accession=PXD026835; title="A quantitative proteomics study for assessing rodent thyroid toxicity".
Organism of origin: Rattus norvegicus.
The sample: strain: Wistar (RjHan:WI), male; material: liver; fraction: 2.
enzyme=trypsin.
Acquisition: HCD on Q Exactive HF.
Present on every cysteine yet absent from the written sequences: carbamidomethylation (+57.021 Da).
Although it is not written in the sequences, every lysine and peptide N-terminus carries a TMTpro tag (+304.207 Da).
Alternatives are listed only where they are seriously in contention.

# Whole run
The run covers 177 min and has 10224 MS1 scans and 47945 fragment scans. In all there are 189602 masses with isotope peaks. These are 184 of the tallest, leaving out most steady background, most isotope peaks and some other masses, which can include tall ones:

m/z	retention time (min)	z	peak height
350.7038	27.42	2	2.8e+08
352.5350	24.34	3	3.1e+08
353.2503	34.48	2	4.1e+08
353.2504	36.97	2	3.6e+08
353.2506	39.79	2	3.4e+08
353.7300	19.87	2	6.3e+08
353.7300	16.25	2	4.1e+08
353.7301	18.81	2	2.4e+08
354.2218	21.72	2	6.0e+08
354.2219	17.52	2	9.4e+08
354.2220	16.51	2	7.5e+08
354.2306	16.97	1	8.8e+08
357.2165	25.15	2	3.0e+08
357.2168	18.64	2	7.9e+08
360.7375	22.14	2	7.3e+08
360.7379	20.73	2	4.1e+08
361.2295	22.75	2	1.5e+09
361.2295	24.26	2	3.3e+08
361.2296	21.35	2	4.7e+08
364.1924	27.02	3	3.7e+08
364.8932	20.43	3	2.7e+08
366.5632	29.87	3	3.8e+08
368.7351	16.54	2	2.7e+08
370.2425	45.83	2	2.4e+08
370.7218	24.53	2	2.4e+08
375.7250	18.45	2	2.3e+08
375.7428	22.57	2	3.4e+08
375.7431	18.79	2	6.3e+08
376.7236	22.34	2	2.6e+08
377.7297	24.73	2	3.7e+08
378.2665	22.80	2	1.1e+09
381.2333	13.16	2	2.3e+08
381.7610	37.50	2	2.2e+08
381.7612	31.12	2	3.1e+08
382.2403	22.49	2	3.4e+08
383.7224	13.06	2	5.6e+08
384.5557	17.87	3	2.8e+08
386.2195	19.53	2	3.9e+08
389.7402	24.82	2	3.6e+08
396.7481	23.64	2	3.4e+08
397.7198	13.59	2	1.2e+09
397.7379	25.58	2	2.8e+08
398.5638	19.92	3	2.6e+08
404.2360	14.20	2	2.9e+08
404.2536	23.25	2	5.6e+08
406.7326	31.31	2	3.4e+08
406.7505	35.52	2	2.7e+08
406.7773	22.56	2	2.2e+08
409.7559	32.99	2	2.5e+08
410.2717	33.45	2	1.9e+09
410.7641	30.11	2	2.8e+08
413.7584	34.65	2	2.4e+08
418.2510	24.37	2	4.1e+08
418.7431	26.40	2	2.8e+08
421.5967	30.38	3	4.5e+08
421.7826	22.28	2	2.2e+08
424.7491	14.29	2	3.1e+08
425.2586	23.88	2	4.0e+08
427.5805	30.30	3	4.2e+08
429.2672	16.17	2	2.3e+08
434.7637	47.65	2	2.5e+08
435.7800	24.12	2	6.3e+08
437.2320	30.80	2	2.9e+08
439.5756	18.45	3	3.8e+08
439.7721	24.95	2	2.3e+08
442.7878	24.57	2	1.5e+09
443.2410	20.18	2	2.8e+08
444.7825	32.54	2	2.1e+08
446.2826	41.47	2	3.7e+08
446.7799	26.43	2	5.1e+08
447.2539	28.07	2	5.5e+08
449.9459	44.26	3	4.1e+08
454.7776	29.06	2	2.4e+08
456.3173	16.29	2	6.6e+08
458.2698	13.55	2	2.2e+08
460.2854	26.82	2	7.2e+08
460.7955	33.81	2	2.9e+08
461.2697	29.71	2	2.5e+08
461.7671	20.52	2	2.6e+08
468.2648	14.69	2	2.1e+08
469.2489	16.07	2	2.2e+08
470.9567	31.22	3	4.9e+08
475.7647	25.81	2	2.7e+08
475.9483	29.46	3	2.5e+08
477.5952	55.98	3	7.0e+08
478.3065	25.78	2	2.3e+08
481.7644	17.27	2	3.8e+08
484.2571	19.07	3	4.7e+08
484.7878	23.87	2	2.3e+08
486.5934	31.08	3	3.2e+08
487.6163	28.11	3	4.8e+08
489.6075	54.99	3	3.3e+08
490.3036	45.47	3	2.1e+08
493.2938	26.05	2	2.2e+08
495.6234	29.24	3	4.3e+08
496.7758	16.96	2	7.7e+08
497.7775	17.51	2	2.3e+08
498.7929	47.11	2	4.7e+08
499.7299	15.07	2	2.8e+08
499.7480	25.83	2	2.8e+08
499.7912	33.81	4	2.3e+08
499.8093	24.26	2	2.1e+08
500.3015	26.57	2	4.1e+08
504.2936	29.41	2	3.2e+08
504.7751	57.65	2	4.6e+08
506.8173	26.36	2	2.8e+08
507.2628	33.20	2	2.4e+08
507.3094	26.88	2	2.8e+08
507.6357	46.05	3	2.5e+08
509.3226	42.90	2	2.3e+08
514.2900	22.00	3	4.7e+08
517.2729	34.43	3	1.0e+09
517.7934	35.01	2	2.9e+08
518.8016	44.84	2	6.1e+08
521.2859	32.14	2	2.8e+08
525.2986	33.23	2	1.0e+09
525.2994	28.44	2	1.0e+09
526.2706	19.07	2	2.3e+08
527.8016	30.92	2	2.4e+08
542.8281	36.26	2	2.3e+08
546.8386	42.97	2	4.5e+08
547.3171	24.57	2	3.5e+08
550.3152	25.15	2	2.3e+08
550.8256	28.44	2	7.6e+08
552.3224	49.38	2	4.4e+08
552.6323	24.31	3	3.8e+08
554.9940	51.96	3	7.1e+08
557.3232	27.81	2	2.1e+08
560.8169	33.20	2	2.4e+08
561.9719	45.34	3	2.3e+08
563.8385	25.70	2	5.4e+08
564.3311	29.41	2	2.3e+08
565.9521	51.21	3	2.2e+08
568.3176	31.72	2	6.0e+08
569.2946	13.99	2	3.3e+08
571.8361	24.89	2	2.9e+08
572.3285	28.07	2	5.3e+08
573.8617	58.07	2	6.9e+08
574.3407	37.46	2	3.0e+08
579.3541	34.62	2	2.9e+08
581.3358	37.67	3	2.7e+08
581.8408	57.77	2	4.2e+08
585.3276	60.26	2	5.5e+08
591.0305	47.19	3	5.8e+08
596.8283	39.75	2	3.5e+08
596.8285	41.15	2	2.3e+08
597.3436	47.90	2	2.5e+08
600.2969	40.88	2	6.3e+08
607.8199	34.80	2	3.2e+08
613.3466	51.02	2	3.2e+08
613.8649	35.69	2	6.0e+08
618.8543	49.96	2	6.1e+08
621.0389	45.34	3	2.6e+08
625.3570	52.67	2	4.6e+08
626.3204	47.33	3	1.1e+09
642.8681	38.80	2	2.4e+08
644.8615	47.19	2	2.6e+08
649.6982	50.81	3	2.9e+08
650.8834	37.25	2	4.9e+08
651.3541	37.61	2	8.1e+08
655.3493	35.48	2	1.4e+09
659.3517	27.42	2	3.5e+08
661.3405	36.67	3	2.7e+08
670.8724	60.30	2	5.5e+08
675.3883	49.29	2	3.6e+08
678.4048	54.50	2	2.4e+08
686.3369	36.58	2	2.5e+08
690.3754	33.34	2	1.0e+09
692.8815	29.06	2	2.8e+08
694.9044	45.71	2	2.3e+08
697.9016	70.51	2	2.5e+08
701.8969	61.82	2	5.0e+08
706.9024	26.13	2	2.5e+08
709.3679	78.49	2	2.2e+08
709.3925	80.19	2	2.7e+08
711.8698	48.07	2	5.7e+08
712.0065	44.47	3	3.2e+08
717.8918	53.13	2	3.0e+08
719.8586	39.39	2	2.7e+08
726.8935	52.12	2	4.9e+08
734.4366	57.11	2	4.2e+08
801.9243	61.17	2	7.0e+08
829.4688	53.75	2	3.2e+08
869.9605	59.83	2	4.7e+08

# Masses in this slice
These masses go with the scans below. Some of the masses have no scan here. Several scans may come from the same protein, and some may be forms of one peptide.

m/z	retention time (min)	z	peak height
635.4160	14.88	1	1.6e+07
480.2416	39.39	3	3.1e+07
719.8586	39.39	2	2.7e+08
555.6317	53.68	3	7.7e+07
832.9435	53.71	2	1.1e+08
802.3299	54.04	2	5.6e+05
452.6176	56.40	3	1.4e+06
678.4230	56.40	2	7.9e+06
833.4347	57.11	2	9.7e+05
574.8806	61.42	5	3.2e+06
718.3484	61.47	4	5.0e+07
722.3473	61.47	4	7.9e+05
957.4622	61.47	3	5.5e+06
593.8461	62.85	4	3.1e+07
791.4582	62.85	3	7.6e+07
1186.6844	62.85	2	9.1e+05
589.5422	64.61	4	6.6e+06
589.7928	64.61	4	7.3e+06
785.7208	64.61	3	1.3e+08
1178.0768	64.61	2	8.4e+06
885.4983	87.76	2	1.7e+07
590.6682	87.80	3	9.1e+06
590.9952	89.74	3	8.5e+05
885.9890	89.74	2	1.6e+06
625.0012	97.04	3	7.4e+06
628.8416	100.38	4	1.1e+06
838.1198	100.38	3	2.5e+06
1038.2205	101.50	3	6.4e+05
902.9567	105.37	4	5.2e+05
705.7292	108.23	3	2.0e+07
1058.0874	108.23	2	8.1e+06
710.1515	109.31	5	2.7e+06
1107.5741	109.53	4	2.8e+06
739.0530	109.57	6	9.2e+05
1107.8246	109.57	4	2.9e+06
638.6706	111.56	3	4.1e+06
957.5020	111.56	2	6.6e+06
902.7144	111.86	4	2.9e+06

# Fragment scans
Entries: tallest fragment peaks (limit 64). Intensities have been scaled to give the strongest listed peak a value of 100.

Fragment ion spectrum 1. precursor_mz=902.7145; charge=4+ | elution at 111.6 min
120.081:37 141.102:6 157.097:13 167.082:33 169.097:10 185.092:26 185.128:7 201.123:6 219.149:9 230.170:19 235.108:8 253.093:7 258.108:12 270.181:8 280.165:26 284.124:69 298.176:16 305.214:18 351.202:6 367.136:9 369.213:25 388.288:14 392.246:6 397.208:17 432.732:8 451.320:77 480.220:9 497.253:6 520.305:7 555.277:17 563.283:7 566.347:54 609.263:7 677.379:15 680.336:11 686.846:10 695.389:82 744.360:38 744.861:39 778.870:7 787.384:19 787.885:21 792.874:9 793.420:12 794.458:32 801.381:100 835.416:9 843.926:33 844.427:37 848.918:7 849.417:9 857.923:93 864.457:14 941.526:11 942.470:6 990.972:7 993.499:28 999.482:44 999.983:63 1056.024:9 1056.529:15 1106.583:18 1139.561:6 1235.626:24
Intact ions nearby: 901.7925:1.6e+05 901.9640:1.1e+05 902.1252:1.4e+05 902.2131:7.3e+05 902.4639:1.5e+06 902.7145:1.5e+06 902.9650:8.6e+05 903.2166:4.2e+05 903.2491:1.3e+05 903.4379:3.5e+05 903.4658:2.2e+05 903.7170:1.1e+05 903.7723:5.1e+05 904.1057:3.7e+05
Matches:
* SQCLAEIEHDNIPADLPSIAADFVEDK isolated at M+2 (firm)
Protein: Albumin (Alb, P02770)
Annotated peaks: 801.381 (b11++), 857.923 (b12++), 695.389 (y3), 451.320 (y1), 284.124 (internal PAD), 999.983 (b15++ 13C), 566.347 (y2), 999.482 (b15++), 744.861 (b10++ 13C), 744.360 (b10++), 120.081 (immonium F), 167.082 (internal PS-H2O), 794.458 (y4), 993.499 (b6), 185.092 (internal PS), 280.165 (internal LPS-H2O), 369.213 (internal PSIA), 1235.626 (b8), 1106.583 (b7), 305.214 (tag ion), 397.208 (internal IPAD), 555.277 (internal PSIAAD), 298.176 (internal LPS), 1056.529 (b16++ 13C), 677.379 (y3-H2O), 864.457 (b5), 157.097 (internal PS-CO), 258.108 (internal AAD), 793.420 (b4), 941.526 (y5), 680.336 (b3), 169.097 (internal PA), 686.846 (b9++), 367.136 (internal HDN), 1056.024 (b16++), 849.417 (b12-NH3++), 480.220 (internal HDNI), 792.874 (b11-NH3++), 990.972 (b15-NH3++), 520.305 (b2), 848.918 (b12-H2O++), 185.128 (internal LA), 253.093 (internal HD), 392.246 (b1), 141.102 (internal PA-CO), 1139.561 (b18-NH3++), 201.123 (internal SI)

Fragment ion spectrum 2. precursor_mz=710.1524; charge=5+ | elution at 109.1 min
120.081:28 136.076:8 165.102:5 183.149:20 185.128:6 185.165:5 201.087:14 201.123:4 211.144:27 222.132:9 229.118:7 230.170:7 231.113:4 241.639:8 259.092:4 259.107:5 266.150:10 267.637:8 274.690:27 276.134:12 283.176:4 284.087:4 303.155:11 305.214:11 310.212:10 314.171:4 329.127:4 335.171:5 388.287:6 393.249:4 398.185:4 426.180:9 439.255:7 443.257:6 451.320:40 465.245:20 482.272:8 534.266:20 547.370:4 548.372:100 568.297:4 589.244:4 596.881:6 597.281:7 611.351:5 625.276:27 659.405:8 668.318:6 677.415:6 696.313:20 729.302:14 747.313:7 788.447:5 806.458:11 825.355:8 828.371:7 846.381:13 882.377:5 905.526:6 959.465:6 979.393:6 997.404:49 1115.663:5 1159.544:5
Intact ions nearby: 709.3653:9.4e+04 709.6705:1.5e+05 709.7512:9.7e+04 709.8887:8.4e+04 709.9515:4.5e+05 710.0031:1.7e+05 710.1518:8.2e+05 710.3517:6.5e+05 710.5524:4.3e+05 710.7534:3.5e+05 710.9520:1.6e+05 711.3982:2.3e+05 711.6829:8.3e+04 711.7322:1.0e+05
Matches:
* CCAEGDPPACYGTVLAEFQPLVEEPK isolated at M+1 (good)
Protein: Albumin (Alb, P02770)
Annotated peaks: 548.372 (y2), 997.404 (b6), 451.320 (y1), 120.081 (immonium F), 625.276 (b2), 211.144 (internal PL), 274.690 (y2++), 465.245 (b1), 696.313 (b3), 183.149 (internal PL-CO), 201.087 (internal AE), 276.134 (internal FQ), 806.458 (y4), 305.214 (tag ion), 310.212 (internal PLV), 266.150 (internal PPA), 426.180 (internal PPAC), 659.405 (y3-H2O), 825.355 (b4), 136.076 (immonium Y), 229.118 (internal VE), 597.281 (a2), 439.255 (internal PLVE), 677.415 (y3), 668.318 (a3), 905.526 (y5), 185.128 (internal LA), 979.393 (b6-H2O), 788.447 (y4-H2O), 1115.663 (y7), 882.377 (b5), 589.244 (internal PPACY), 568.297 (internal PLVEE), 201.123 (internal TV), 329.127 (internal PAC), 314.171 (internal LAE), 259.092 (internal EE)

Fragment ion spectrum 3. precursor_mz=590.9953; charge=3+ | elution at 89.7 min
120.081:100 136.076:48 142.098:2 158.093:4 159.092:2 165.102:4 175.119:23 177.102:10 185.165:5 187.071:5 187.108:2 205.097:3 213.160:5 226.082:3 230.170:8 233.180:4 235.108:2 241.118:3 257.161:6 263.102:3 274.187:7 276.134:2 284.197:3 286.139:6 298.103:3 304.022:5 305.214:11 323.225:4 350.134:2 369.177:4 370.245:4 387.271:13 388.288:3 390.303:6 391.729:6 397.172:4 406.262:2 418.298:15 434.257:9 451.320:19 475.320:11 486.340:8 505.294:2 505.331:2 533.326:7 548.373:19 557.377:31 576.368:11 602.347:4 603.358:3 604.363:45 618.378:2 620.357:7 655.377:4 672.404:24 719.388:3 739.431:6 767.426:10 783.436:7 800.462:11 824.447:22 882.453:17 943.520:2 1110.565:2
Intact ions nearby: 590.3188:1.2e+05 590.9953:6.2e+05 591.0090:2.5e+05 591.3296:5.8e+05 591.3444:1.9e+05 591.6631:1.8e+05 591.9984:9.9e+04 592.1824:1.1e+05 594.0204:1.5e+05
Matches:
* LGEYGFQN(deam)AVLVR (firm)
Protein: Albumin (Alb, P02770)
Annotated peaks: 120.081 (immonium F), 136.076 (immonium Y), 604.363 (b3), 557.377 (y5), 672.404 (y6), 175.119 (y1), 824.447 (b5), 418.298 (b1), 387.271 (y3), 305.214 (tag ion), 475.320 (b2), 576.368 (a3), 800.462 (y7), 177.102 (internal GF-CO), 767.426 (b4), 486.340 (y4), 274.187 (y2), 783.436 (y7-NH3), 257.161 (y2-NH3), 390.303 (a1), 286.139 (internal N(deam)AV), 739.431 (a4), 185.165 (internal VL-CO), 187.071 (internal GE), 213.160 (internal VL), 370.245 (y3-NH3), 655.377 (y6-NH3), 158.093 (y1-NH3), 284.197 (internal AVL), 205.097 (internal GF), 350.134 (internal GEY), 276.134 (internal FQ)

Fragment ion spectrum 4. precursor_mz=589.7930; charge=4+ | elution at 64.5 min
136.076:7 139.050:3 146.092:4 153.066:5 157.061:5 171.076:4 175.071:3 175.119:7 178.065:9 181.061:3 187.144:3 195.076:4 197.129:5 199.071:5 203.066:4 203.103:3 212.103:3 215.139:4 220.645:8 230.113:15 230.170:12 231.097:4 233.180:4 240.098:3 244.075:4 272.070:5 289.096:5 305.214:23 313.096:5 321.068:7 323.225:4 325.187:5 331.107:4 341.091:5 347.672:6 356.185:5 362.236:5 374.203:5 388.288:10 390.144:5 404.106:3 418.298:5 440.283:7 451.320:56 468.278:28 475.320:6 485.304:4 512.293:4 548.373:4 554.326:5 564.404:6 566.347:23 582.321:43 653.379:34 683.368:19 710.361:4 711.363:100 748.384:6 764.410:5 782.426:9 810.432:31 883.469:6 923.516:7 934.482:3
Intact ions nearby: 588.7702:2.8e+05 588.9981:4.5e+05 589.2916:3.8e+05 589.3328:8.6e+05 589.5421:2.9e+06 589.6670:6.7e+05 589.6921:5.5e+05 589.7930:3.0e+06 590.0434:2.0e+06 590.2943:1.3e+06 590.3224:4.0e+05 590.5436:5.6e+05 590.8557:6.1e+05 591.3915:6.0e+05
Matches:
* YNEVLTQCCTESDK isolated at M+1 (firm)
Protein: Albumin (Alb, P02770)
Annotated peaks: 711.363 (b3), 451.320 (y1), 582.321 (b2), 653.379 (y3), 810.432 (b4), 468.278 (b1), 566.347 (y2), 305.214 (tag ion), 683.368 (a3), 230.113 (internal TQ), 782.426 (y4), 440.283 (a1), 136.076 (immonium Y), 923.516 (b5), 321.068 (internal CC), 883.469 (y5), 390.144 (internal TQC), 764.410 (y4-H2O), 289.096 (internal QC), 197.129 (internal LT-H2O), 554.326 (a2), 215.139 (internal LT), 231.097 (internal TE), 203.066 (internal SD), 187.144 (internal LT-CO), 212.103 (internal TQ-H2O), 175.071 (internal SD-CO), 203.103 (internal TE-CO)

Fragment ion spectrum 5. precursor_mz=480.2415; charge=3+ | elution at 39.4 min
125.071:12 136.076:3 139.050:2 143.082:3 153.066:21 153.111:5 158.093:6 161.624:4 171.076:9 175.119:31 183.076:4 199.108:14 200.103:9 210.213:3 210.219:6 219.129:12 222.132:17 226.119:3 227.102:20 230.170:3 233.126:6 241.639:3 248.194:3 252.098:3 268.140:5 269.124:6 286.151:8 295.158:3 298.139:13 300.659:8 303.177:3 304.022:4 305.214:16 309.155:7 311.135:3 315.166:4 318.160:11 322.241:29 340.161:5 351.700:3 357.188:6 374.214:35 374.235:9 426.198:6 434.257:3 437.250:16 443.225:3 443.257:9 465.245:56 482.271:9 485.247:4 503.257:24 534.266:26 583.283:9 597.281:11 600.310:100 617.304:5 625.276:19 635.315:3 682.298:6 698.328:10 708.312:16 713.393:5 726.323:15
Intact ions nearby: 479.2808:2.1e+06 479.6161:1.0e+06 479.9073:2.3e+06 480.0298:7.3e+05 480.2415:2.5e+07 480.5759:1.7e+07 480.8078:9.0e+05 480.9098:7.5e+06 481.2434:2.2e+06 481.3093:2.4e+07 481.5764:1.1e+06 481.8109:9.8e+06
Matches:
* CCTLPEAQR (firm)
Protein: Albumin (Alb, P02770)
Annotated peaks: 600.310 (y5), 465.245 (b1), 374.214 (y3), 175.119 (y1), 503.257 (y4), 227.102 (internal PE), 625.276 (b2), 708.312 (b3-H2O), 437.250 (a1), 305.214 (tag ion), 726.323 (b3), 199.108 (internal PE-CO), 298.139 (internal PEA), 597.281 (a2), 698.328 (a3), 583.283 (y5-NH3), 200.103 (internal AQ), 286.151 (y2-NH3), 300.659 (y5++), 158.093 (y1-NH3), 357.188 (y3-NH3), 426.198 (internal PEAQ), 713.393 (y6), 485.247 (y4-H2O), 303.177 (y2)

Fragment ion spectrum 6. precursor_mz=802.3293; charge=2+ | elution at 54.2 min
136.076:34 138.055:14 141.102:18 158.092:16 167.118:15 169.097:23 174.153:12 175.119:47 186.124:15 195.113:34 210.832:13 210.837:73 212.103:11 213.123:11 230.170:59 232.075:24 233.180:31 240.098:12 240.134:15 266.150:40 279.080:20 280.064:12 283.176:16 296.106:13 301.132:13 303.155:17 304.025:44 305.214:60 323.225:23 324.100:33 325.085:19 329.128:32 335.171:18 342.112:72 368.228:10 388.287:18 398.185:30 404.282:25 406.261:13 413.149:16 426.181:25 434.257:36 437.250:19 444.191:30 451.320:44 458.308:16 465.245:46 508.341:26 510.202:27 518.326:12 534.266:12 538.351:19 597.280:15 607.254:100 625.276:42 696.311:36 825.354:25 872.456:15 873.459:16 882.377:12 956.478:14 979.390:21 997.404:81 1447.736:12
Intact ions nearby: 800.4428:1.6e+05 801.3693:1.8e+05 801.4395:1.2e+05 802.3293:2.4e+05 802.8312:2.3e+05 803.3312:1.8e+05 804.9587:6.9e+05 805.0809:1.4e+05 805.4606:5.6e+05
Matches:
* CCAEGDPPACY (firm)
Protein: Albumin (Alb, P02770)
Annotated peaks: 607.254 (y5), 997.404 (b6), 342.112 (y2), 305.214 (tag ion), 465.245 (b1), 625.276 (b2), 266.150 (internal PPA), 696.311 (b3), 136.076 (immonium Y), 324.100 (y2-H2O), 329.128 (internal PAC), 510.202 (y4), 426.181 (internal PPAC), 825.354 (b4), 979.390 (y9), 437.250 (a1), 413.149 (y3), 597.280 (a2), 882.377 (b5)

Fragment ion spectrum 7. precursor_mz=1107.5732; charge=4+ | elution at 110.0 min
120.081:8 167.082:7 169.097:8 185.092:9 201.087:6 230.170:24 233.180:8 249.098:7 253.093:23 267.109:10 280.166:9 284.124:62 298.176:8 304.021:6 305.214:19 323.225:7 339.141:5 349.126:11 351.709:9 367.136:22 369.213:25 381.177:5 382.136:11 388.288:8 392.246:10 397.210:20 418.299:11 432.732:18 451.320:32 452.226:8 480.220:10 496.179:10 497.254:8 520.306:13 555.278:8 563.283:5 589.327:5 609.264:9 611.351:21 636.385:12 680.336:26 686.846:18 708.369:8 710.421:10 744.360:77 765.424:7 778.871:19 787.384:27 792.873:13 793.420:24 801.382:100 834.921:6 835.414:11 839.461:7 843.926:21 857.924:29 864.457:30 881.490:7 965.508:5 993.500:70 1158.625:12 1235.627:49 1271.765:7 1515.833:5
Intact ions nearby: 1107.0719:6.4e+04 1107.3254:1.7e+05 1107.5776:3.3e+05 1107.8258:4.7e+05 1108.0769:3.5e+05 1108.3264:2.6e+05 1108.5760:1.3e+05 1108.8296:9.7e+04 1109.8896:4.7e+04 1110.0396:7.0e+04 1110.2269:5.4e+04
Matches:
* SQCLAEIEHDNIPADLPSIAADFVEDKEVCK isolated at M+1 (firm)
Protein: Albumin (Alb, P02770)
Annotated peaks: 801.382 (b11++), 744.360 (b10++), 993.500 (b6), 284.124 (internal PAD), 1235.627 (b8), 451.320 (y1), 864.457 (b5), 857.924 (b12++), 680.336 (b3), 369.213 (internal PSIA), 793.420 (b4), 253.093 (internal HD), 367.136 (internal HDN), 611.351 (y2), 397.210 (internal IPAD), 305.214 (tag ion), 686.846 (b9++), 792.873 (b11-NH3++), 520.306 (b2), 1158.625 (y15++), 636.385 (y5++), 382.136 (internal EHD), 267.109 (internal EH), 392.246 (b1), 480.220 (internal HDNI), 496.179 (internal EHDN), 710.421 (y3), 185.092 (internal PS), 280.166 (internal LPS-H2O), 298.176 (internal LPS), 120.081 (immonium F), 555.278 (internal PSIAAD), 169.097 (internal PA), 881.490 (y9++), 249.098 (internal EH-H2O), 839.461 (y4), 167.082 (internal PS-H2O), 1271.765 (y5), 765.424 (a4), 201.087 (internal AE), 1515.833 (y7), 965.508 (y11-H2O++)

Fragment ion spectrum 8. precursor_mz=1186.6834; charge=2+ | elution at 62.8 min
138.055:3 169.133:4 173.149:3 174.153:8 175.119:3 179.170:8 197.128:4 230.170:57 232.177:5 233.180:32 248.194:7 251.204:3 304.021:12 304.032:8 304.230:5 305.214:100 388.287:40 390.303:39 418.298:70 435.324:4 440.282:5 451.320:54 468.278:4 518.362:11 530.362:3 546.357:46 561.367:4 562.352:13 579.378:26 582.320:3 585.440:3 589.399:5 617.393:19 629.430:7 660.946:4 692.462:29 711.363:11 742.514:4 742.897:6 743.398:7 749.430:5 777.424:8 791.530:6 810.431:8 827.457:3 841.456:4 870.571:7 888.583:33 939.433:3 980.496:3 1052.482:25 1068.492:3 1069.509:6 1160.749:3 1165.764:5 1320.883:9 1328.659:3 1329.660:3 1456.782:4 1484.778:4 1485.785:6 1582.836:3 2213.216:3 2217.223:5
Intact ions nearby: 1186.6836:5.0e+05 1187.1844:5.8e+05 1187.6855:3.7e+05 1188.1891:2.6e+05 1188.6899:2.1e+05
Matches:
* LQACCDKPVLQK (firm)
Protein: Albumin (Alb, P02770)
Annotated peaks: 305.214 (tag ion), 418.298 (b1), 451.320 (y1), 546.357 (b2), 390.303 (a1), 888.583 (y5), 692.462 (y3), 579.378 (y2), 1052.482 (b6), 617.393 (b3), 562.352 (y2-NH3), 518.362 (a2), 1320.883 (y6), 777.424 (b4), 629.430 (internal KPV), 743.398 (b7++ 13C), 1485.785 (b7 13C), 742.897 (b7++), 791.530 (y4), 589.399 (a3), 749.430 (a4), 197.128 (internal PV), 561.367 (y2-H2O), 660.946 (y6++), 742.514 (internal KPVL), 1456.782 (a7), 1484.778 (b7), 169.133 (internal PV-CO), 530.362 (internal KP)

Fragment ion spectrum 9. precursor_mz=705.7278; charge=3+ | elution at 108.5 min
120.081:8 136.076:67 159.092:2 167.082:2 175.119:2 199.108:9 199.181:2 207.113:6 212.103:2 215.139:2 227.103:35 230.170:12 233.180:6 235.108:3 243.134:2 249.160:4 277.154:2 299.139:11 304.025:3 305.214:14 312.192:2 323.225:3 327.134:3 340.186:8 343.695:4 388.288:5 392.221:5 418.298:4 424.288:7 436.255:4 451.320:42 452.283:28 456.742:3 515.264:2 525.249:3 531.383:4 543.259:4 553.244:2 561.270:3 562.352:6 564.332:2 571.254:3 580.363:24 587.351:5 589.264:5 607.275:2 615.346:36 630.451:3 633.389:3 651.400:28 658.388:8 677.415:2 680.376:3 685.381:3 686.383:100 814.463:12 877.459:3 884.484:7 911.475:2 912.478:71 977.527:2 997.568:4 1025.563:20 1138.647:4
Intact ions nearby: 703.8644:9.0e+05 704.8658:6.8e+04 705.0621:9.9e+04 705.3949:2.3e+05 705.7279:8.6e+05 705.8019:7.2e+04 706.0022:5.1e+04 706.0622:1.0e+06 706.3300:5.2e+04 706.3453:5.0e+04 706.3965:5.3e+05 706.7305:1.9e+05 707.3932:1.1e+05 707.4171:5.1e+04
Matches:
* FYAPELLYYAEK (firm)
Protein: Albumin (Alb, P02770)
Annotated peaks: 686.383 (b3), 912.478 (b5), 136.076 (immonium Y), 451.320 (y1), 615.346 (b2), 227.103 (internal PE), 452.283 (b1), 651.400 (y3), 580.363 (y2), 1025.563 (b6), 305.214 (tag ion), 814.463 (y4), 299.139 (internal YY-CO), 199.108 (internal PE-CO), 340.186 (internal PEL), 120.081 (immonium F), 658.388 (a3), 424.288 (a1), 884.484 (a5), 207.113 (internal YA-CO), 562.352 (y2-H2O), 587.351 (a2), 249.160 (internal LY-CO), 997.568 (a6), 1138.647 (b7), 235.108 (internal YA), 327.134 (internal YY), 633.389 (y3-H2O), 977.527 (y5), 277.154 (internal LY), 243.134 (internal EL), 215.139 (internal EL-CO)

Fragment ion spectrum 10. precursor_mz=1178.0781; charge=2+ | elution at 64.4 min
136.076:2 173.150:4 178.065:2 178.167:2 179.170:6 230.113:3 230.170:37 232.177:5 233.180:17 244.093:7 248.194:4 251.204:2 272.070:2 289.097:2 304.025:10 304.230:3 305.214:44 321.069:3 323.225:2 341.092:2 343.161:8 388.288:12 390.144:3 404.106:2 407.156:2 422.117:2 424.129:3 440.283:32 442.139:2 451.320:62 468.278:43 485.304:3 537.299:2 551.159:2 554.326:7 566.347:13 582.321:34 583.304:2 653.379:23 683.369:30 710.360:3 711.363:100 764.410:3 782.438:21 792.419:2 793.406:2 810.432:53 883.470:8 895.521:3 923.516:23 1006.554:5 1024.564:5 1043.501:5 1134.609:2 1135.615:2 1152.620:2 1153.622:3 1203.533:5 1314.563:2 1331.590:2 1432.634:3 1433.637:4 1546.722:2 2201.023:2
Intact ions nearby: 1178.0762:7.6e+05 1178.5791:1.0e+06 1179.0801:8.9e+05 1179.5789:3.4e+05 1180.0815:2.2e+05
Matches:
* YNEVLTQCCTESDK (firm)
Protein: Albumin (Alb, P02770)
Annotated peaks: 711.363 (b3), 451.320 (y1), 810.432 (b4), 305.214 (tag ion), 468.278 (b1), 582.321 (b2), 440.283 (a1), 683.369 (a3), 653.379 (y3), 923.516 (b5), 782.438 (a4), 566.347 (y2), 883.470 (y5), 343.161 (internal NEV), 554.326 (a2), 244.093 (internal NE), 1006.554 (b6-H2O), 1024.564 (b6), 1203.533 (y7), 1043.501 (y6), 1433.637 (y9 13C), 895.521 (a5), 230.113 (internal TQ), 764.410 (y4-H2O), 321.069 (internal CC), 1153.622 (b7 13C), 390.144 (internal TQC), 1432.634 (y9), 1152.620 (b7), 404.106 (internal CCT-H2O), 1314.563 (y8-NH3), 551.159 (internal CCTE), 422.117 (internal CCT), 1331.590 (y8), 289.097 (internal QC), 792.419 (b4-H2O), 1135.615 (b7-H2O 13C), 136.076 (immonium Y), 793.406 (b4-NH3), 1134.609 (b7-H2O)

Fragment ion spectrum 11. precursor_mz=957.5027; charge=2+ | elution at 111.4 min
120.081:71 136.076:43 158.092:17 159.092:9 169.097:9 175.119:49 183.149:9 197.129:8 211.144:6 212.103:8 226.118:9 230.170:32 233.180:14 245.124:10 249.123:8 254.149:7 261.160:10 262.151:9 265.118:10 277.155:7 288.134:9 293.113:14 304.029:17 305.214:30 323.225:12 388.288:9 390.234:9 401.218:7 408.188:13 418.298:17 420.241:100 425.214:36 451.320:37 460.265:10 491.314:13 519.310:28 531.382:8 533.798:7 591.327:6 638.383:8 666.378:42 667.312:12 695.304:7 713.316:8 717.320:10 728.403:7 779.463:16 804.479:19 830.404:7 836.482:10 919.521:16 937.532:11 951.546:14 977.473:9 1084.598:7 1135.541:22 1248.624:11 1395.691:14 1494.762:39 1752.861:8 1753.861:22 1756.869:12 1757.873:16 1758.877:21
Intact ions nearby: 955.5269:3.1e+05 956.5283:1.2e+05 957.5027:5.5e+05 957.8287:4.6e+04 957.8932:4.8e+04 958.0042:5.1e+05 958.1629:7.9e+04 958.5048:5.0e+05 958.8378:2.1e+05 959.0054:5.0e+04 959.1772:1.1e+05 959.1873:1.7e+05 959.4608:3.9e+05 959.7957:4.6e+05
Matches:
* DVFLGTFLYEYSR (firm)
Protein: Albumin (Alb, P02770)
Annotated peaks: 420.241 (b1), 120.081 (immonium F), 175.119 (y1), 136.076 (immonium Y), 666.378 (b3), 1494.762 (y12), 425.214 (y3), 305.214 (tag ion), 519.310 (b2), 1135.541 (y9), 158.092 (y1-NH3), 779.463 (b4), 919.521 (b6-H2O), 1395.691 (y11), 293.113 (internal YE), 491.314 (a2), 408.188 (y3-NH3), 937.532 (b6), 1248.624 (y10), 717.320 (y5), 245.124 (y2-NH3), 261.160 (internal FL), 265.118 (internal YE-CO), 836.482 (b5), 977.473 (y7), 262.151 (y2), 638.383 (a3), 249.123 (internal TF), 1084.598 (b7), 830.404 (y6), 277.155 (internal LY)

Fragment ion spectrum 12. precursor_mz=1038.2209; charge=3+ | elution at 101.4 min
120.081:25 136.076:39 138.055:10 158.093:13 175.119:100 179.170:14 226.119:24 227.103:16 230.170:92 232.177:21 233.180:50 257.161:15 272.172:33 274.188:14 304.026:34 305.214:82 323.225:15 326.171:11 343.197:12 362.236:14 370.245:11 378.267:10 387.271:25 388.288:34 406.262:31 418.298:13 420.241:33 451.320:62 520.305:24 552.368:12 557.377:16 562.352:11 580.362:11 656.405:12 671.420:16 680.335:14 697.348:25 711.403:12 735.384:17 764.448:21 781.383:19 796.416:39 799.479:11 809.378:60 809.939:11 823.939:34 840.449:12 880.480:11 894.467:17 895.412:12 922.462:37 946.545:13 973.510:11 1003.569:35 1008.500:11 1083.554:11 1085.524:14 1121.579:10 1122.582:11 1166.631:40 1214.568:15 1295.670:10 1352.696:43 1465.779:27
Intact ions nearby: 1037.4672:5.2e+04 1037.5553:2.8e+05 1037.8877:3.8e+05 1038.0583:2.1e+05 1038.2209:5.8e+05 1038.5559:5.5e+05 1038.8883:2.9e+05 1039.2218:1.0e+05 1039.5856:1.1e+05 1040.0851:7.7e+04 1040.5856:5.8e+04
Matches:
* TNCELYEKLGEYGFQNAVLVR isolated at M+1 (firm)
Protein: Albumin (Alb, P02770)
Annotated peaks: 175.119 (y1), 305.214 (tag ion), 809.378 (b4), 1352.696 (y12), 1166.631 (y10), 136.076 (immonium Y), 922.462 (b5), 1003.569 (y9), 823.939 (b8++), 406.262 (b1), 1465.779 (y13), 387.271 (y3), 120.081 (immonium F), 520.305 (b2), 781.383 (a4), 894.467 (a5), 557.377 (y5), 671.420 (y6), 257.161 (y2-NH3), 1214.568 (b7), 1085.524 (b6), 274.188 (y2), 680.335 (b3), 158.093 (y1-NH3), 946.545 (y8), 370.245 (y3-NH3), 1083.554 (b13++), 562.352 (internal EK), 880.480 (b9++), 799.479 (y7), 973.510 (b11++), 1295.670 (y11), 378.267 (a1)

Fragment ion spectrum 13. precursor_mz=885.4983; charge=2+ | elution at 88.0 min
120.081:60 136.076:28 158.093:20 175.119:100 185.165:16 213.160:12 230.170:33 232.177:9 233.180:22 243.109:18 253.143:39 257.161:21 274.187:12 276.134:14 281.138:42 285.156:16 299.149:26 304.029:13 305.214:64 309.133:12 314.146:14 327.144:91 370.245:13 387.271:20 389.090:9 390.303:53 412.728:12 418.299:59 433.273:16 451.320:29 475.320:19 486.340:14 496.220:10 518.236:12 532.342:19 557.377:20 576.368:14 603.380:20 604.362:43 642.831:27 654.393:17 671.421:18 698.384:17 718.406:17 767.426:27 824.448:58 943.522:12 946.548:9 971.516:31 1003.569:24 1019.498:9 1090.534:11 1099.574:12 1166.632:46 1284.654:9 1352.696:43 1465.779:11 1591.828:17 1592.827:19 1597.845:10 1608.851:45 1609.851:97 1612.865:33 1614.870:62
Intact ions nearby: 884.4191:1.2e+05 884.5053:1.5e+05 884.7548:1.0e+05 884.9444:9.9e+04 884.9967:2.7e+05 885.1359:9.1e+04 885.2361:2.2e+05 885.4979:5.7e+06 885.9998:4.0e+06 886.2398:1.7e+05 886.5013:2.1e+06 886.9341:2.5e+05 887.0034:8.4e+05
Compared with scan 3, the neutral mass is about 0.98 Da lighter. Recurring here: that scan's b3, b4, b5, y1, y2, y3, y4 and y5. Moved by the same mass: that scan's y6 to 671.421.
Matches:
* LGEYGFQNAVLVR (firm)
Protein: Albumin (Alb, P02770)
Annotated peaks: 175.119 (y1), 305.214 (tag ion), 120.081 (immonium F), 418.299 (b1), 824.448 (b5), 390.303 (a1), 1166.632 (y10), 1352.696 (y12), 604.362 (b3), 971.516 (b6), 136.076 (immonium Y), 767.426 (b4), 1003.569 (y9), 257.161 (y2-NH3), 158.093 (y1-NH3), 557.377 (y5), 387.271 (y3), 475.320 (b2), 671.421 (y6), 243.109 (internal QN), 654.393 (y6-NH3), 285.156 (internal NAV), 185.165 (internal VL-CO), 314.146 (internal QNA), 576.368 (a3), 276.134 (internal FQ), 486.340 (y4), 370.245 (y3-NH3), 1099.574 (b7), 274.187 (y2), 213.160 (internal VL), 943.522 (a6), 496.220 (internal YGFQ), 946.548 (y8), 1284.654 (b9)

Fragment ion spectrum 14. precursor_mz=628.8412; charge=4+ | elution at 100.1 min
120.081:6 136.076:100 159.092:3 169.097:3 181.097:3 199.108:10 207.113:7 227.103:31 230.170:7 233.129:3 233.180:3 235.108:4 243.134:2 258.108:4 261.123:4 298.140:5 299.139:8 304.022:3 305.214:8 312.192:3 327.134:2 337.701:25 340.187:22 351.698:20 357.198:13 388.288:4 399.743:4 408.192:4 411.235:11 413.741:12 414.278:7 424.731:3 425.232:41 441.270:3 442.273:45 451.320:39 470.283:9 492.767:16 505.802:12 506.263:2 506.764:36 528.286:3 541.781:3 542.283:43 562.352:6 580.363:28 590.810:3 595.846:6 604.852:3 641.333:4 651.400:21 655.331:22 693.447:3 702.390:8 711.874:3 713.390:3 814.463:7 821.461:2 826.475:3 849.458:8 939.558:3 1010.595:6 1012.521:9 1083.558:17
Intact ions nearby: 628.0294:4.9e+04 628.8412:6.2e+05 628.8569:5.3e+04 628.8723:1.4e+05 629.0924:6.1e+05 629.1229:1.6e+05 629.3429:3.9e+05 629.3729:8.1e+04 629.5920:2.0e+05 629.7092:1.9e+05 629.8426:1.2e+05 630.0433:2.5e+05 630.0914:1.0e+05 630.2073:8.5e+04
Relative to scan 9, this peptide measures about 397.17 Da heavier. The peaks in common include that scan's y1, y2, y3 and y4. Shifted by that mass: that scan's b1 to 849.458 (b4 here), b2 to 1012.521 (b5 here), b3 to 1083.558 (b6 here).
Matches:
* HPYFYAPELLYYAEK (firm)
Protein: Albumin (Alb, P02770)
Annotated peaks: 136.076 (immonium Y), 442.273 (b1), 542.283 (b6++), 425.232 (b4++), 451.320 (y1), 506.764 (b5++), 227.103 (internal PE), 580.363 (y2), 655.331 (b8++), 340.187 (internal PEL), 651.400 (y3), 351.698 (b3++), 1083.558 (b6), 199.108 (internal PE-CO), 1012.521 (b5), 299.139 (internal YY-CO), 849.458 (b4), 305.214 (tag ion), 702.390 (b3), 414.278 (a1), 814.463 (y4), 207.113 (internal YA-CO), 120.081 (immonium F), 562.352 (y2-H2O), 298.140 (internal APE), 261.123 (internal PY), 235.108 (internal YA), 408.192 (internal PYF), 169.097 (internal AP), 711.874 (b9++), 233.129 (internal PY-CO), 590.810 (b7++), 821.461 (a4), 243.134 (internal EL), 327.134 (internal YY)

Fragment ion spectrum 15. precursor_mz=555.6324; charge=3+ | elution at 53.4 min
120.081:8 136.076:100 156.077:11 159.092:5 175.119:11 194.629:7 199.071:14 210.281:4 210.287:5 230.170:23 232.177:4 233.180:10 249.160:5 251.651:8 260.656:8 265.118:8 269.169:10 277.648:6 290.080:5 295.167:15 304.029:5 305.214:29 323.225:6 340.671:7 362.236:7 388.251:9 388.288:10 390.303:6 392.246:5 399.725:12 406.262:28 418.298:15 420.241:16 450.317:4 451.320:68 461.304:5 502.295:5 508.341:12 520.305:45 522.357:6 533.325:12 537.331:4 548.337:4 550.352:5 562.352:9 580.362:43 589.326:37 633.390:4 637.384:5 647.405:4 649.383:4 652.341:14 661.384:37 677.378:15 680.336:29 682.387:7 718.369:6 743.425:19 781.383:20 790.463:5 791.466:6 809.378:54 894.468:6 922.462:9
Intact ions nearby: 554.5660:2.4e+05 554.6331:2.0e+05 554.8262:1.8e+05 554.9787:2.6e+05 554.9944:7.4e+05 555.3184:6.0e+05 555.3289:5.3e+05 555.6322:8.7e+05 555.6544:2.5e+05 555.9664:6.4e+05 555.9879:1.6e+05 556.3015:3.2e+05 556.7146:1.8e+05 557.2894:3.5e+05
Matches:
* TNCELYEK (firm)
Protein: Albumin (Alb, P02770)
Annotated peaks: 136.076 (immonium Y), 451.320 (y1), 809.378 (b4), 520.305 (b2), 580.362 (y2), 680.336 (b3), 305.214 (tag ion), 406.262 (b1), 781.383 (a4), 743.425 (y3), 420.241 (y4-NH3++), 652.341 (a3), 562.352 (y2-H2O), 922.462 (b5), 894.468 (a5), 290.080 (internal CE), 502.295 (b2-H2O)
Further peaks fit a co-eluting peptide: GVSEIVHEGK [z=3] - 461.304 (b2), 508.341 (y2), 548.337 (b3), 637.384 (y3), 677.378 (b4), 790.463 (b5)

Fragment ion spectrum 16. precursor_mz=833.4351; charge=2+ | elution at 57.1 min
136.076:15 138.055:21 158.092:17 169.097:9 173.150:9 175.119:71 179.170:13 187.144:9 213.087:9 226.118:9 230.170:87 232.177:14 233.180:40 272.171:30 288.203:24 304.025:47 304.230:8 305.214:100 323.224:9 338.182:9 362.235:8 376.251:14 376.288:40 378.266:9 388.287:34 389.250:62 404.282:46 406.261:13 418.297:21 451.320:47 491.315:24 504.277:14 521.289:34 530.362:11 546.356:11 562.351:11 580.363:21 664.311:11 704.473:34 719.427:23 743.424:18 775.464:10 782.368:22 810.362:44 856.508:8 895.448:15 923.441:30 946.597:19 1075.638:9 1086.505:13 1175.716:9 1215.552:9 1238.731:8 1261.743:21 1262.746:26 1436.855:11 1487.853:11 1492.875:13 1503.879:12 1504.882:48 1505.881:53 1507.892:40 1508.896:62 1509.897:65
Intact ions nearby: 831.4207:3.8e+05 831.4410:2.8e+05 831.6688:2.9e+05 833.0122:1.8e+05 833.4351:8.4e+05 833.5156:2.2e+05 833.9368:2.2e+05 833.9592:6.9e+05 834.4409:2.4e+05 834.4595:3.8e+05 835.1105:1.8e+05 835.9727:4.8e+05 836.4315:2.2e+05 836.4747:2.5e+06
Against scan 15, the neutral mass is about 0.98 Da heavier. Recurring here: scan 15's b1, y1, y2 and y3. Moved by the same mass: that scan's b2 to 521.289, b4 to 810.362, b5 to 923.441.
Matches:
* TN(deam)CELYEK (firm)
Protein: Albumin (Alb, P02770)
Annotated peaks: 305.214 (tag ion), 451.320 (y1), 810.362 (b4), 521.289 (b2), 923.441 (b5), 782.368 (a4), 580.363 (y2), 743.424 (y3), 136.076 (immonium Y), 895.448 (a5), 1086.505 (b6), 406.261 (b1), 562.351 (y2-H2O), 378.266 (a1), 1215.552 (b7), 856.508 (y4)

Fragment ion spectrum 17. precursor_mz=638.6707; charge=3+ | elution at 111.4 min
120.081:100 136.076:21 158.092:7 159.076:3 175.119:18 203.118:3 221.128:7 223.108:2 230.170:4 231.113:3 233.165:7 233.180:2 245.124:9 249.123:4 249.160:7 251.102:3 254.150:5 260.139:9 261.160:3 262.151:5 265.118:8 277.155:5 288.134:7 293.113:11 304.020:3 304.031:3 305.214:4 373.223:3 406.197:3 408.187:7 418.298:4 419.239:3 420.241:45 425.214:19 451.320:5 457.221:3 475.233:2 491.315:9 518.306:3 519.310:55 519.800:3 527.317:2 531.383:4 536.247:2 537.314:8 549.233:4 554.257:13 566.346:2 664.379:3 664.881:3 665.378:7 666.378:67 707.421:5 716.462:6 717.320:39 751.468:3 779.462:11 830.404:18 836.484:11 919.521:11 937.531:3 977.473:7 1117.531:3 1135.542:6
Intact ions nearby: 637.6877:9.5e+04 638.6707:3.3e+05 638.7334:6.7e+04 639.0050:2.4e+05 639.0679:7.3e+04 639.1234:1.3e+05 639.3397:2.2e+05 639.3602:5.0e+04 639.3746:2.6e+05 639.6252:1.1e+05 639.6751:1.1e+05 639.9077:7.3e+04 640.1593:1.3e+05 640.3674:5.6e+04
Same neutral mass as scan 11, in a different charge state and at about the same time. Shared peaks include scan 11's b6, y1, y2, y3, y5, y6, y7 and y9.
Matches:
* DVFLGTFLYEYSR (firm)
Protein: Albumin (Alb, P02770)
Annotated peaks: 120.081 (immonium F), 666.378 (b3), 519.310 (b2), 420.241 (b1), 717.320 (y5), 136.076 (immonium Y), 425.214 (y3), 830.404 (y6), 175.119 (y1), 554.257 (y4), 779.462 (b4), 293.113 (internal YE), 919.521 (b6-H2O), 836.484 (b5), 491.315 (a2), 245.124 (y2-NH3), 265.118 (internal YE-CO), 977.473 (y7), 249.160 (internal LY-CO), 408.187 (y3-NH3), 233.165 (internal FL-CO), 221.128 (internal TF-CO), 158.092 (y1-NH3), 1135.542 (y9), 262.151 (y2), 277.155 (internal LY), 249.123 (internal TF), 305.214 (tag ion), 261.160 (internal FL), 1117.531 (y9-H2O), 937.531 (b6), 251.102 (internal YS), 751.468 (a4), 231.113 (internal TF-H2O), 159.076 (internal GT), 406.197 (internal LYE), 223.108 (internal YS-CO), 536.247 (y4-H2O)

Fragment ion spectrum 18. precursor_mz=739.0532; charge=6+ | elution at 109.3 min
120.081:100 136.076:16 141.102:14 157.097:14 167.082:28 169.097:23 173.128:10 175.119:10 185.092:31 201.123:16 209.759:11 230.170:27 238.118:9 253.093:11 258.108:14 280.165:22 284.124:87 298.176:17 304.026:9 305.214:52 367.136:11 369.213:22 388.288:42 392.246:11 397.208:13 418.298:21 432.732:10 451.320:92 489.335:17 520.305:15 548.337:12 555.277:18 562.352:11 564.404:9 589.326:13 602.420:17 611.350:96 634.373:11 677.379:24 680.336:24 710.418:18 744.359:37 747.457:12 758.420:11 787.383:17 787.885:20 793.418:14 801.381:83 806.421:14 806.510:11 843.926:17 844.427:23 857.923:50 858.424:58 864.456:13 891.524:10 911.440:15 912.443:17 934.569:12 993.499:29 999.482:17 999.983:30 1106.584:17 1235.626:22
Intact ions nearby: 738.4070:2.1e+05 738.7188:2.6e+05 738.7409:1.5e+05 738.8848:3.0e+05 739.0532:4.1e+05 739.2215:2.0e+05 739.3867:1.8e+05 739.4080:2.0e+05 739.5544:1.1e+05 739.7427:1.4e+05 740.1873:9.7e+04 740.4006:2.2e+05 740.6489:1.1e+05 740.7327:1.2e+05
Matches:
* SQCLAEIEHDNIPADLPSIAADFVEDKEVCK isolated at M+3 (firm)
Protein: Albumin (Alb, P02770)
Annotated peaks: 120.081 (immonium F), 611.350 (y2), 451.320 (y1), 284.124 (internal PAD), 801.381 (b11++), 858.424 (b12++ 13C), 305.214 (tag ion), 857.923 (b12++), 744.359 (b10++), 185.092 (internal PS), 999.983 (b15++ 13C), 993.499 (b6), 167.082 (internal PS-H2O), 680.336 (b3), 677.379 (internal EDK), 169.097 (internal PA), 280.165 (internal LPS-H2O), 369.213 (internal PSIA), 1235.626 (b8), 555.277 (internal PSIAAD), 710.418 (y3), 999.482 (b15++), 1106.584 (b7), 298.176 (internal LPS), 201.123 (internal SI), 520.305 (b2), 141.102 (internal PA-CO), 157.097 (internal PS-CO), 806.421 (internal EDKE), 793.418 (b4), 258.108 (internal AAD), 864.456 (b5), 397.208 (internal IPAD), 548.337 (internal DK), 367.136 (internal HDN), 392.246 (b1), 253.093 (internal HD), 562.352 (internal KE), 758.420 (y7++), 173.128 (internal SI-CO)

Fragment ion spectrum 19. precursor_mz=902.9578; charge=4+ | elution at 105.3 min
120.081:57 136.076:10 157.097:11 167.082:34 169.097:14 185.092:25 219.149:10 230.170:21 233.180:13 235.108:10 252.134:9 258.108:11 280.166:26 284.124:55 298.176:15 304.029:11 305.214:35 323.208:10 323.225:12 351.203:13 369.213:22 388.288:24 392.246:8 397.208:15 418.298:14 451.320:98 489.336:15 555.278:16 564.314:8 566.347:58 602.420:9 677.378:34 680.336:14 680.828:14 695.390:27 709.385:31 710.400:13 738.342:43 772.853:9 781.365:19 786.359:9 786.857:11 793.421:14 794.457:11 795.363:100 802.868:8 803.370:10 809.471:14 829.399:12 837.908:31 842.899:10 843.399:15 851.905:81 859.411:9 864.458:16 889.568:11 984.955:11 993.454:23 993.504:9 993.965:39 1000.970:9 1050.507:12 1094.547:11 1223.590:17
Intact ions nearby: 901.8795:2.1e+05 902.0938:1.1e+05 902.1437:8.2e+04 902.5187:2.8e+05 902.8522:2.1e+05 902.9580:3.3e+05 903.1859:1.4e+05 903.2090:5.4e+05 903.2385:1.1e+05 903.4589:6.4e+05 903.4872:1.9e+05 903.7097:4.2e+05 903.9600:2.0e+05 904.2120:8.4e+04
Matches:
* SQCLAEIEHDN(deam)IPADLPSIAADFVEDK isolated at M+2 (good)
* SQCLAEIEHDNIPADLPSIAADFVEDK isolated at M+3 (speculative)
Protein: Albumin (Alb, P02770)
Annotated peaks for the first candidate: 451.320 (y1), 566.347 (y2), 120.081 (immonium F), 284.124 (internal PAD), 305.214 (tag ion), 677.378 (y3-H2O), 695.390 (y3), 280.166 (internal LPS-H2O), 369.213 (internal PSIA), 864.458 (b5), 555.278 (internal PSIAAD), 397.208 (internal N(deam)IPA), 298.176 (internal LPS), 793.421 (b4), 680.336 (b3), 794.457 (y4), 258.108 (internal AAD), 993.504 (b6), 392.246 (b1)

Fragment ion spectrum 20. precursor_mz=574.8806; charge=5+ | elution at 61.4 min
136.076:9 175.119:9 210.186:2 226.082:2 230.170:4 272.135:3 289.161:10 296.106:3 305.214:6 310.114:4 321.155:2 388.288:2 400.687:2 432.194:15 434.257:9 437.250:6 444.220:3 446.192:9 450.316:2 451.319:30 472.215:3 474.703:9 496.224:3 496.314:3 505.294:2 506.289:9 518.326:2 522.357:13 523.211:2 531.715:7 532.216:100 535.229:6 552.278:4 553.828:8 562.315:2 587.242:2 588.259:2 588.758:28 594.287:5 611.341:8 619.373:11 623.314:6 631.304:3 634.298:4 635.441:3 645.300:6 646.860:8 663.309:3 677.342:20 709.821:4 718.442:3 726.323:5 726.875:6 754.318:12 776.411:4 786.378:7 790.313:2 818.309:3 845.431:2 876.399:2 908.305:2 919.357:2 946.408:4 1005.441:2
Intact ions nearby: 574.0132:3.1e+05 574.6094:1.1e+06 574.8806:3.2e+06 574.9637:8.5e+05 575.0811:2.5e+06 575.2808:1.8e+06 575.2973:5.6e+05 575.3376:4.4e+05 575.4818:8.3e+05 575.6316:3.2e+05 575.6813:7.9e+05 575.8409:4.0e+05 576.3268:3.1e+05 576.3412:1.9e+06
Matches:
* ECCHGDLLECADDRAELAK (firm)
Protein: Albumin (Alb, P02770)
Annotated peaks: 532.216 (b6++), 451.319 (y1), 588.758 (b7++), 522.357 (y2), 754.318 (b3), 434.257 (b1), 446.192 (b4++), 474.703 (b5++), 553.828 (y7++), 611.341 (y8++), 646.860 (y9++), 645.300 (b8++), 726.875 (y10++), 305.214 (tag ion), 594.287 (b2), 726.323 (a3), 709.821 (b9++), 310.114 (internal HGD), 472.215 (internal DRAE), 496.314 (y6++), 272.135 (internal DR), 635.441 (y3), 523.211 (b6-H2O++)

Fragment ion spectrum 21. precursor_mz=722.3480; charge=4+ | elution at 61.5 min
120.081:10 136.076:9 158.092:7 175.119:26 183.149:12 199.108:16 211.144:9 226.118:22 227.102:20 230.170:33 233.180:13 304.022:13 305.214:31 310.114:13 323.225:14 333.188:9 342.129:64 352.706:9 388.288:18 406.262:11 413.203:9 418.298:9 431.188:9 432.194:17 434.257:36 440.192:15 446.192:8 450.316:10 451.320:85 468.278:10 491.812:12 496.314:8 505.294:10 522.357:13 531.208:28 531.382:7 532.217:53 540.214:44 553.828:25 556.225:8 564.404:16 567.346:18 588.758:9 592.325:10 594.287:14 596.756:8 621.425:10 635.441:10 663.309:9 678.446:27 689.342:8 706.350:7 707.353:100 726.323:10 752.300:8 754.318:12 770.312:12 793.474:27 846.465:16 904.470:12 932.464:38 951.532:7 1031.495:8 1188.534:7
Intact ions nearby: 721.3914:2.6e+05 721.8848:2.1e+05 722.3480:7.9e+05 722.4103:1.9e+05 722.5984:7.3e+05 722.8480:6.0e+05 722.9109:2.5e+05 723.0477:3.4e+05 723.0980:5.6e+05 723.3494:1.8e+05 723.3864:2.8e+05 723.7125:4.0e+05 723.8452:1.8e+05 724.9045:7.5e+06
Matches:
* ECCH(ox)GDLLECADDRAELAK (tentative)
Protein: Albumin (Alb, P02770), if the peptide is right
Annotated peaks: 451.320 (y1), 540.214 (b6++), 434.257 (b1), 305.214 (tag ion), 531.208 (b6-H2O++), 553.828 (y7++), 594.287 (b2), 522.357 (y2), 754.318 (b3), 406.262 (a1), 726.323 (a3), 635.441 (y3), 496.314 (y6++), 596.756 (b7++)

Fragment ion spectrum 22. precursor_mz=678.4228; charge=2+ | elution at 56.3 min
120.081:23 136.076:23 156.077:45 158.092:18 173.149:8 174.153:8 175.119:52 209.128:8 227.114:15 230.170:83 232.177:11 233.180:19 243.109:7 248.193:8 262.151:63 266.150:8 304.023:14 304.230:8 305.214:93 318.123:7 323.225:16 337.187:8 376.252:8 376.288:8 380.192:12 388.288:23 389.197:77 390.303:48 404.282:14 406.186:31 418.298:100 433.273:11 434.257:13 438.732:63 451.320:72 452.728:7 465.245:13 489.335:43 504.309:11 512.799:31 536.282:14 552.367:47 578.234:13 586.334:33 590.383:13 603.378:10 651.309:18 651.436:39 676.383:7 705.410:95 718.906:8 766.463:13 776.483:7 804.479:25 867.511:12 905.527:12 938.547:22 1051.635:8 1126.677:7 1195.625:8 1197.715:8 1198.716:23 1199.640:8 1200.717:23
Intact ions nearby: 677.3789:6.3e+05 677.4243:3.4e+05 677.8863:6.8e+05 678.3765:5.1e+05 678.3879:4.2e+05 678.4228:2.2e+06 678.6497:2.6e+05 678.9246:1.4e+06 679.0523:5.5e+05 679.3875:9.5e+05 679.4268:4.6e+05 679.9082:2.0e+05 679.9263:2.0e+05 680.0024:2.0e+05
Matches:
* LATDVTK (firm)
Protein: Albumin (Alb, P02770)
Annotated peaks: 418.298 (b1), 705.410 (b4), 305.214 (tag ion), 451.320 (y1), 390.303 (a1), 552.367 (y2), 489.335 (b2), 651.436 (y3), 804.479 (b5), 938.547 (y6), 590.383 (b3), 434.257 (y5++), 766.463 (y4), 867.511 (y5), 905.527 (b6), 776.483 (a5)

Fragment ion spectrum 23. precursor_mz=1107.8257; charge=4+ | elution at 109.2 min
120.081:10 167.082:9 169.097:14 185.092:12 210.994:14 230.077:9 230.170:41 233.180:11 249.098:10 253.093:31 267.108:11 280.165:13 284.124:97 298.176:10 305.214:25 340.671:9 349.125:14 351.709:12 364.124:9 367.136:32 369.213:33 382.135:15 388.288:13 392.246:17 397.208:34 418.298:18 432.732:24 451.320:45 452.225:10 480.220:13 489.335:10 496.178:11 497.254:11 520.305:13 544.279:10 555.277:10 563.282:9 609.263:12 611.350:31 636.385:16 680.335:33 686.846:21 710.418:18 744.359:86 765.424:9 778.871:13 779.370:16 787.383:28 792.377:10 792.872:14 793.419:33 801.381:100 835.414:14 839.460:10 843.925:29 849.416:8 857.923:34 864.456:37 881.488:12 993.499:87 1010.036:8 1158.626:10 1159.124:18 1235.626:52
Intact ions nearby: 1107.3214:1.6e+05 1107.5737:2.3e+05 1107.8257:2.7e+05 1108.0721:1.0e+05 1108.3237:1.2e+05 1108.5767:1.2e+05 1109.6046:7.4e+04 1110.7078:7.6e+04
Matches:
* SQCLAEIEHDNIPADLPSIAADFVEDKEVCK isolated at M+2 (firm)
Protein: Albumin (Alb, P02770)
Annotated peaks: 801.381 (b11++), 284.124 (internal PAD), 993.499 (b6), 744.359 (b10++), 1235.626 (b8), 451.320 (y1), 864.456 (b5), 397.208 (internal IPAD), 857.923 (b12++), 680.335 (b3), 369.213 (internal PSIA), 793.419 (b4), 367.136 (internal HDN), 253.093 (internal HD), 611.350 (y2), 305.214 (tag ion), 686.846 (b9++), 710.418 (y3), 1159.124 (y15++ 13C), 392.246 (b1), 636.385 (y5++), 382.135 (internal EHD), 169.097 (internal PA), 792.872 (b11-NH3++), 280.165 (internal LPS-H2O), 520.305 (b2), 480.220 (internal HDNI), 185.092 (internal PS), 881.488 (y9++), 496.178 (internal EHDN), 267.108 (internal EH), 120.081 (immonium F), 1158.626 (y15++), 249.098 (internal EH-H2O), 792.377 (b11-H2O++), 298.176 (internal LPS), 555.277 (internal PSIAAD), 839.460 (y4), 364.124 (internal EHD-H2O), 765.424 (a4), 230.077 (internal DN), 167.082 (internal PS-H2O), 849.416 (b12-NH3++), 1010.036 (y12++)

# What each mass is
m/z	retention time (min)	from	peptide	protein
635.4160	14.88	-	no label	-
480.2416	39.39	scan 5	CCTLPEAQR	Alb
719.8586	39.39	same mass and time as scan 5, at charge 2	CCTLPEAQR	Alb
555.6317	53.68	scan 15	TNCELYEK	Alb
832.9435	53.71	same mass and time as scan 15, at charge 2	TNCELYEK	Alb
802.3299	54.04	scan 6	CCAEGDPPACY	Alb
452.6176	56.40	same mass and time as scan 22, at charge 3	LATDVTK	Alb
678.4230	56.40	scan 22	LATDVTK	Alb
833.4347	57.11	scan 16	TN(deam)CELYEK	Alb
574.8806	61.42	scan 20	ECCHGDLLECADDRAELAK	Alb
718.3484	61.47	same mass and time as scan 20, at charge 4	ECCHGDLLECADDRAELAK	Alb
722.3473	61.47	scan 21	ECCH(ox)GDLLECADDRAELAK (only a guess)	Alb, if the peptide is right
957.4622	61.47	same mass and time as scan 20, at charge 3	ECCHGDLLECADDRAELAK	Alb
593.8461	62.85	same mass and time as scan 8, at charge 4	LQACCDKPVLQK	Alb
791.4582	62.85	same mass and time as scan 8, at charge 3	LQACCDKPVLQK	Alb
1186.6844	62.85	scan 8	LQACCDKPVLQK	Alb
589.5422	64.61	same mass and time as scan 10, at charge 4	YNEVLTQCCTESDK	Alb
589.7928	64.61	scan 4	YNEVLTQCCTESDK isolated at M+1	Alb
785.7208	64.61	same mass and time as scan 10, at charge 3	YNEVLTQCCTESDK	Alb
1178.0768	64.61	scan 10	YNEVLTQCCTESDK	Alb
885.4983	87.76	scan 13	LGEYGFQNAVLVR	Alb
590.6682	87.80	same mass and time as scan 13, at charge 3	LGEYGFQNAVLVR	Alb
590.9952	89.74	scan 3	LGEYGFQN(deam)AVLVR	Alb
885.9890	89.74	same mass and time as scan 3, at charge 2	LGEYGFQN(deam)AVLVR	Alb
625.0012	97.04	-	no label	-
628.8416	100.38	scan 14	HPYFYAPELLYYAEK	Alb
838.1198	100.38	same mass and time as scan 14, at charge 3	HPYFYAPELLYYAEK	Alb
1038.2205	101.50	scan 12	TNCELYEKLGEYGFQNAVLVR isolated at M+1	Alb
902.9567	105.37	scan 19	SQCLAEIEHDN(deam)IPADLPSIAADFVEDK isolated at M+2	Alb
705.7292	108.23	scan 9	FYAPELLYYAEK	Alb
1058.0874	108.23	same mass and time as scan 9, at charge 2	FYAPELLYYAEK	Alb
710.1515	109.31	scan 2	CCAEGDPPACYGTVLAEFQPLVEEPK isolated at M+1	Alb
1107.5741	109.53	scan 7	SQCLAEIEHDNIPADLPSIAADFVEDKEVCK isolated at M+1	Alb
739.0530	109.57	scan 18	SQCLAEIEHDNIPADLPSIAADFVEDKEVCK isolated at M+3	Alb
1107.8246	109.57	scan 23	SQCLAEIEHDNIPADLPSIAADFVEDKEVCK isolated at M+2	Alb
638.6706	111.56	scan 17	DVFLGTFLYEYSR	Alb
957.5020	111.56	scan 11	DVFLGTFLYEYSR	Alb
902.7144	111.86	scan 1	SQCLAEIEHDNIPADLPSIAADFVEDK isolated at M+2	Alb

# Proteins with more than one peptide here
- Scans 1, 2, 3, 4, 5, 6, 7, 8, 9, 10, 11, 12, 13, 14, 15, 16, 17, 18, 19, 20, 22 and 23: 15 peptides of Albumin (Alb, P02770). These scans cover residues 170-198, 258-264, 268-286, 299-341, 348-360, 384-409, 414-434 and 461-469 of its 608 residues. Scan 21 may belong here too.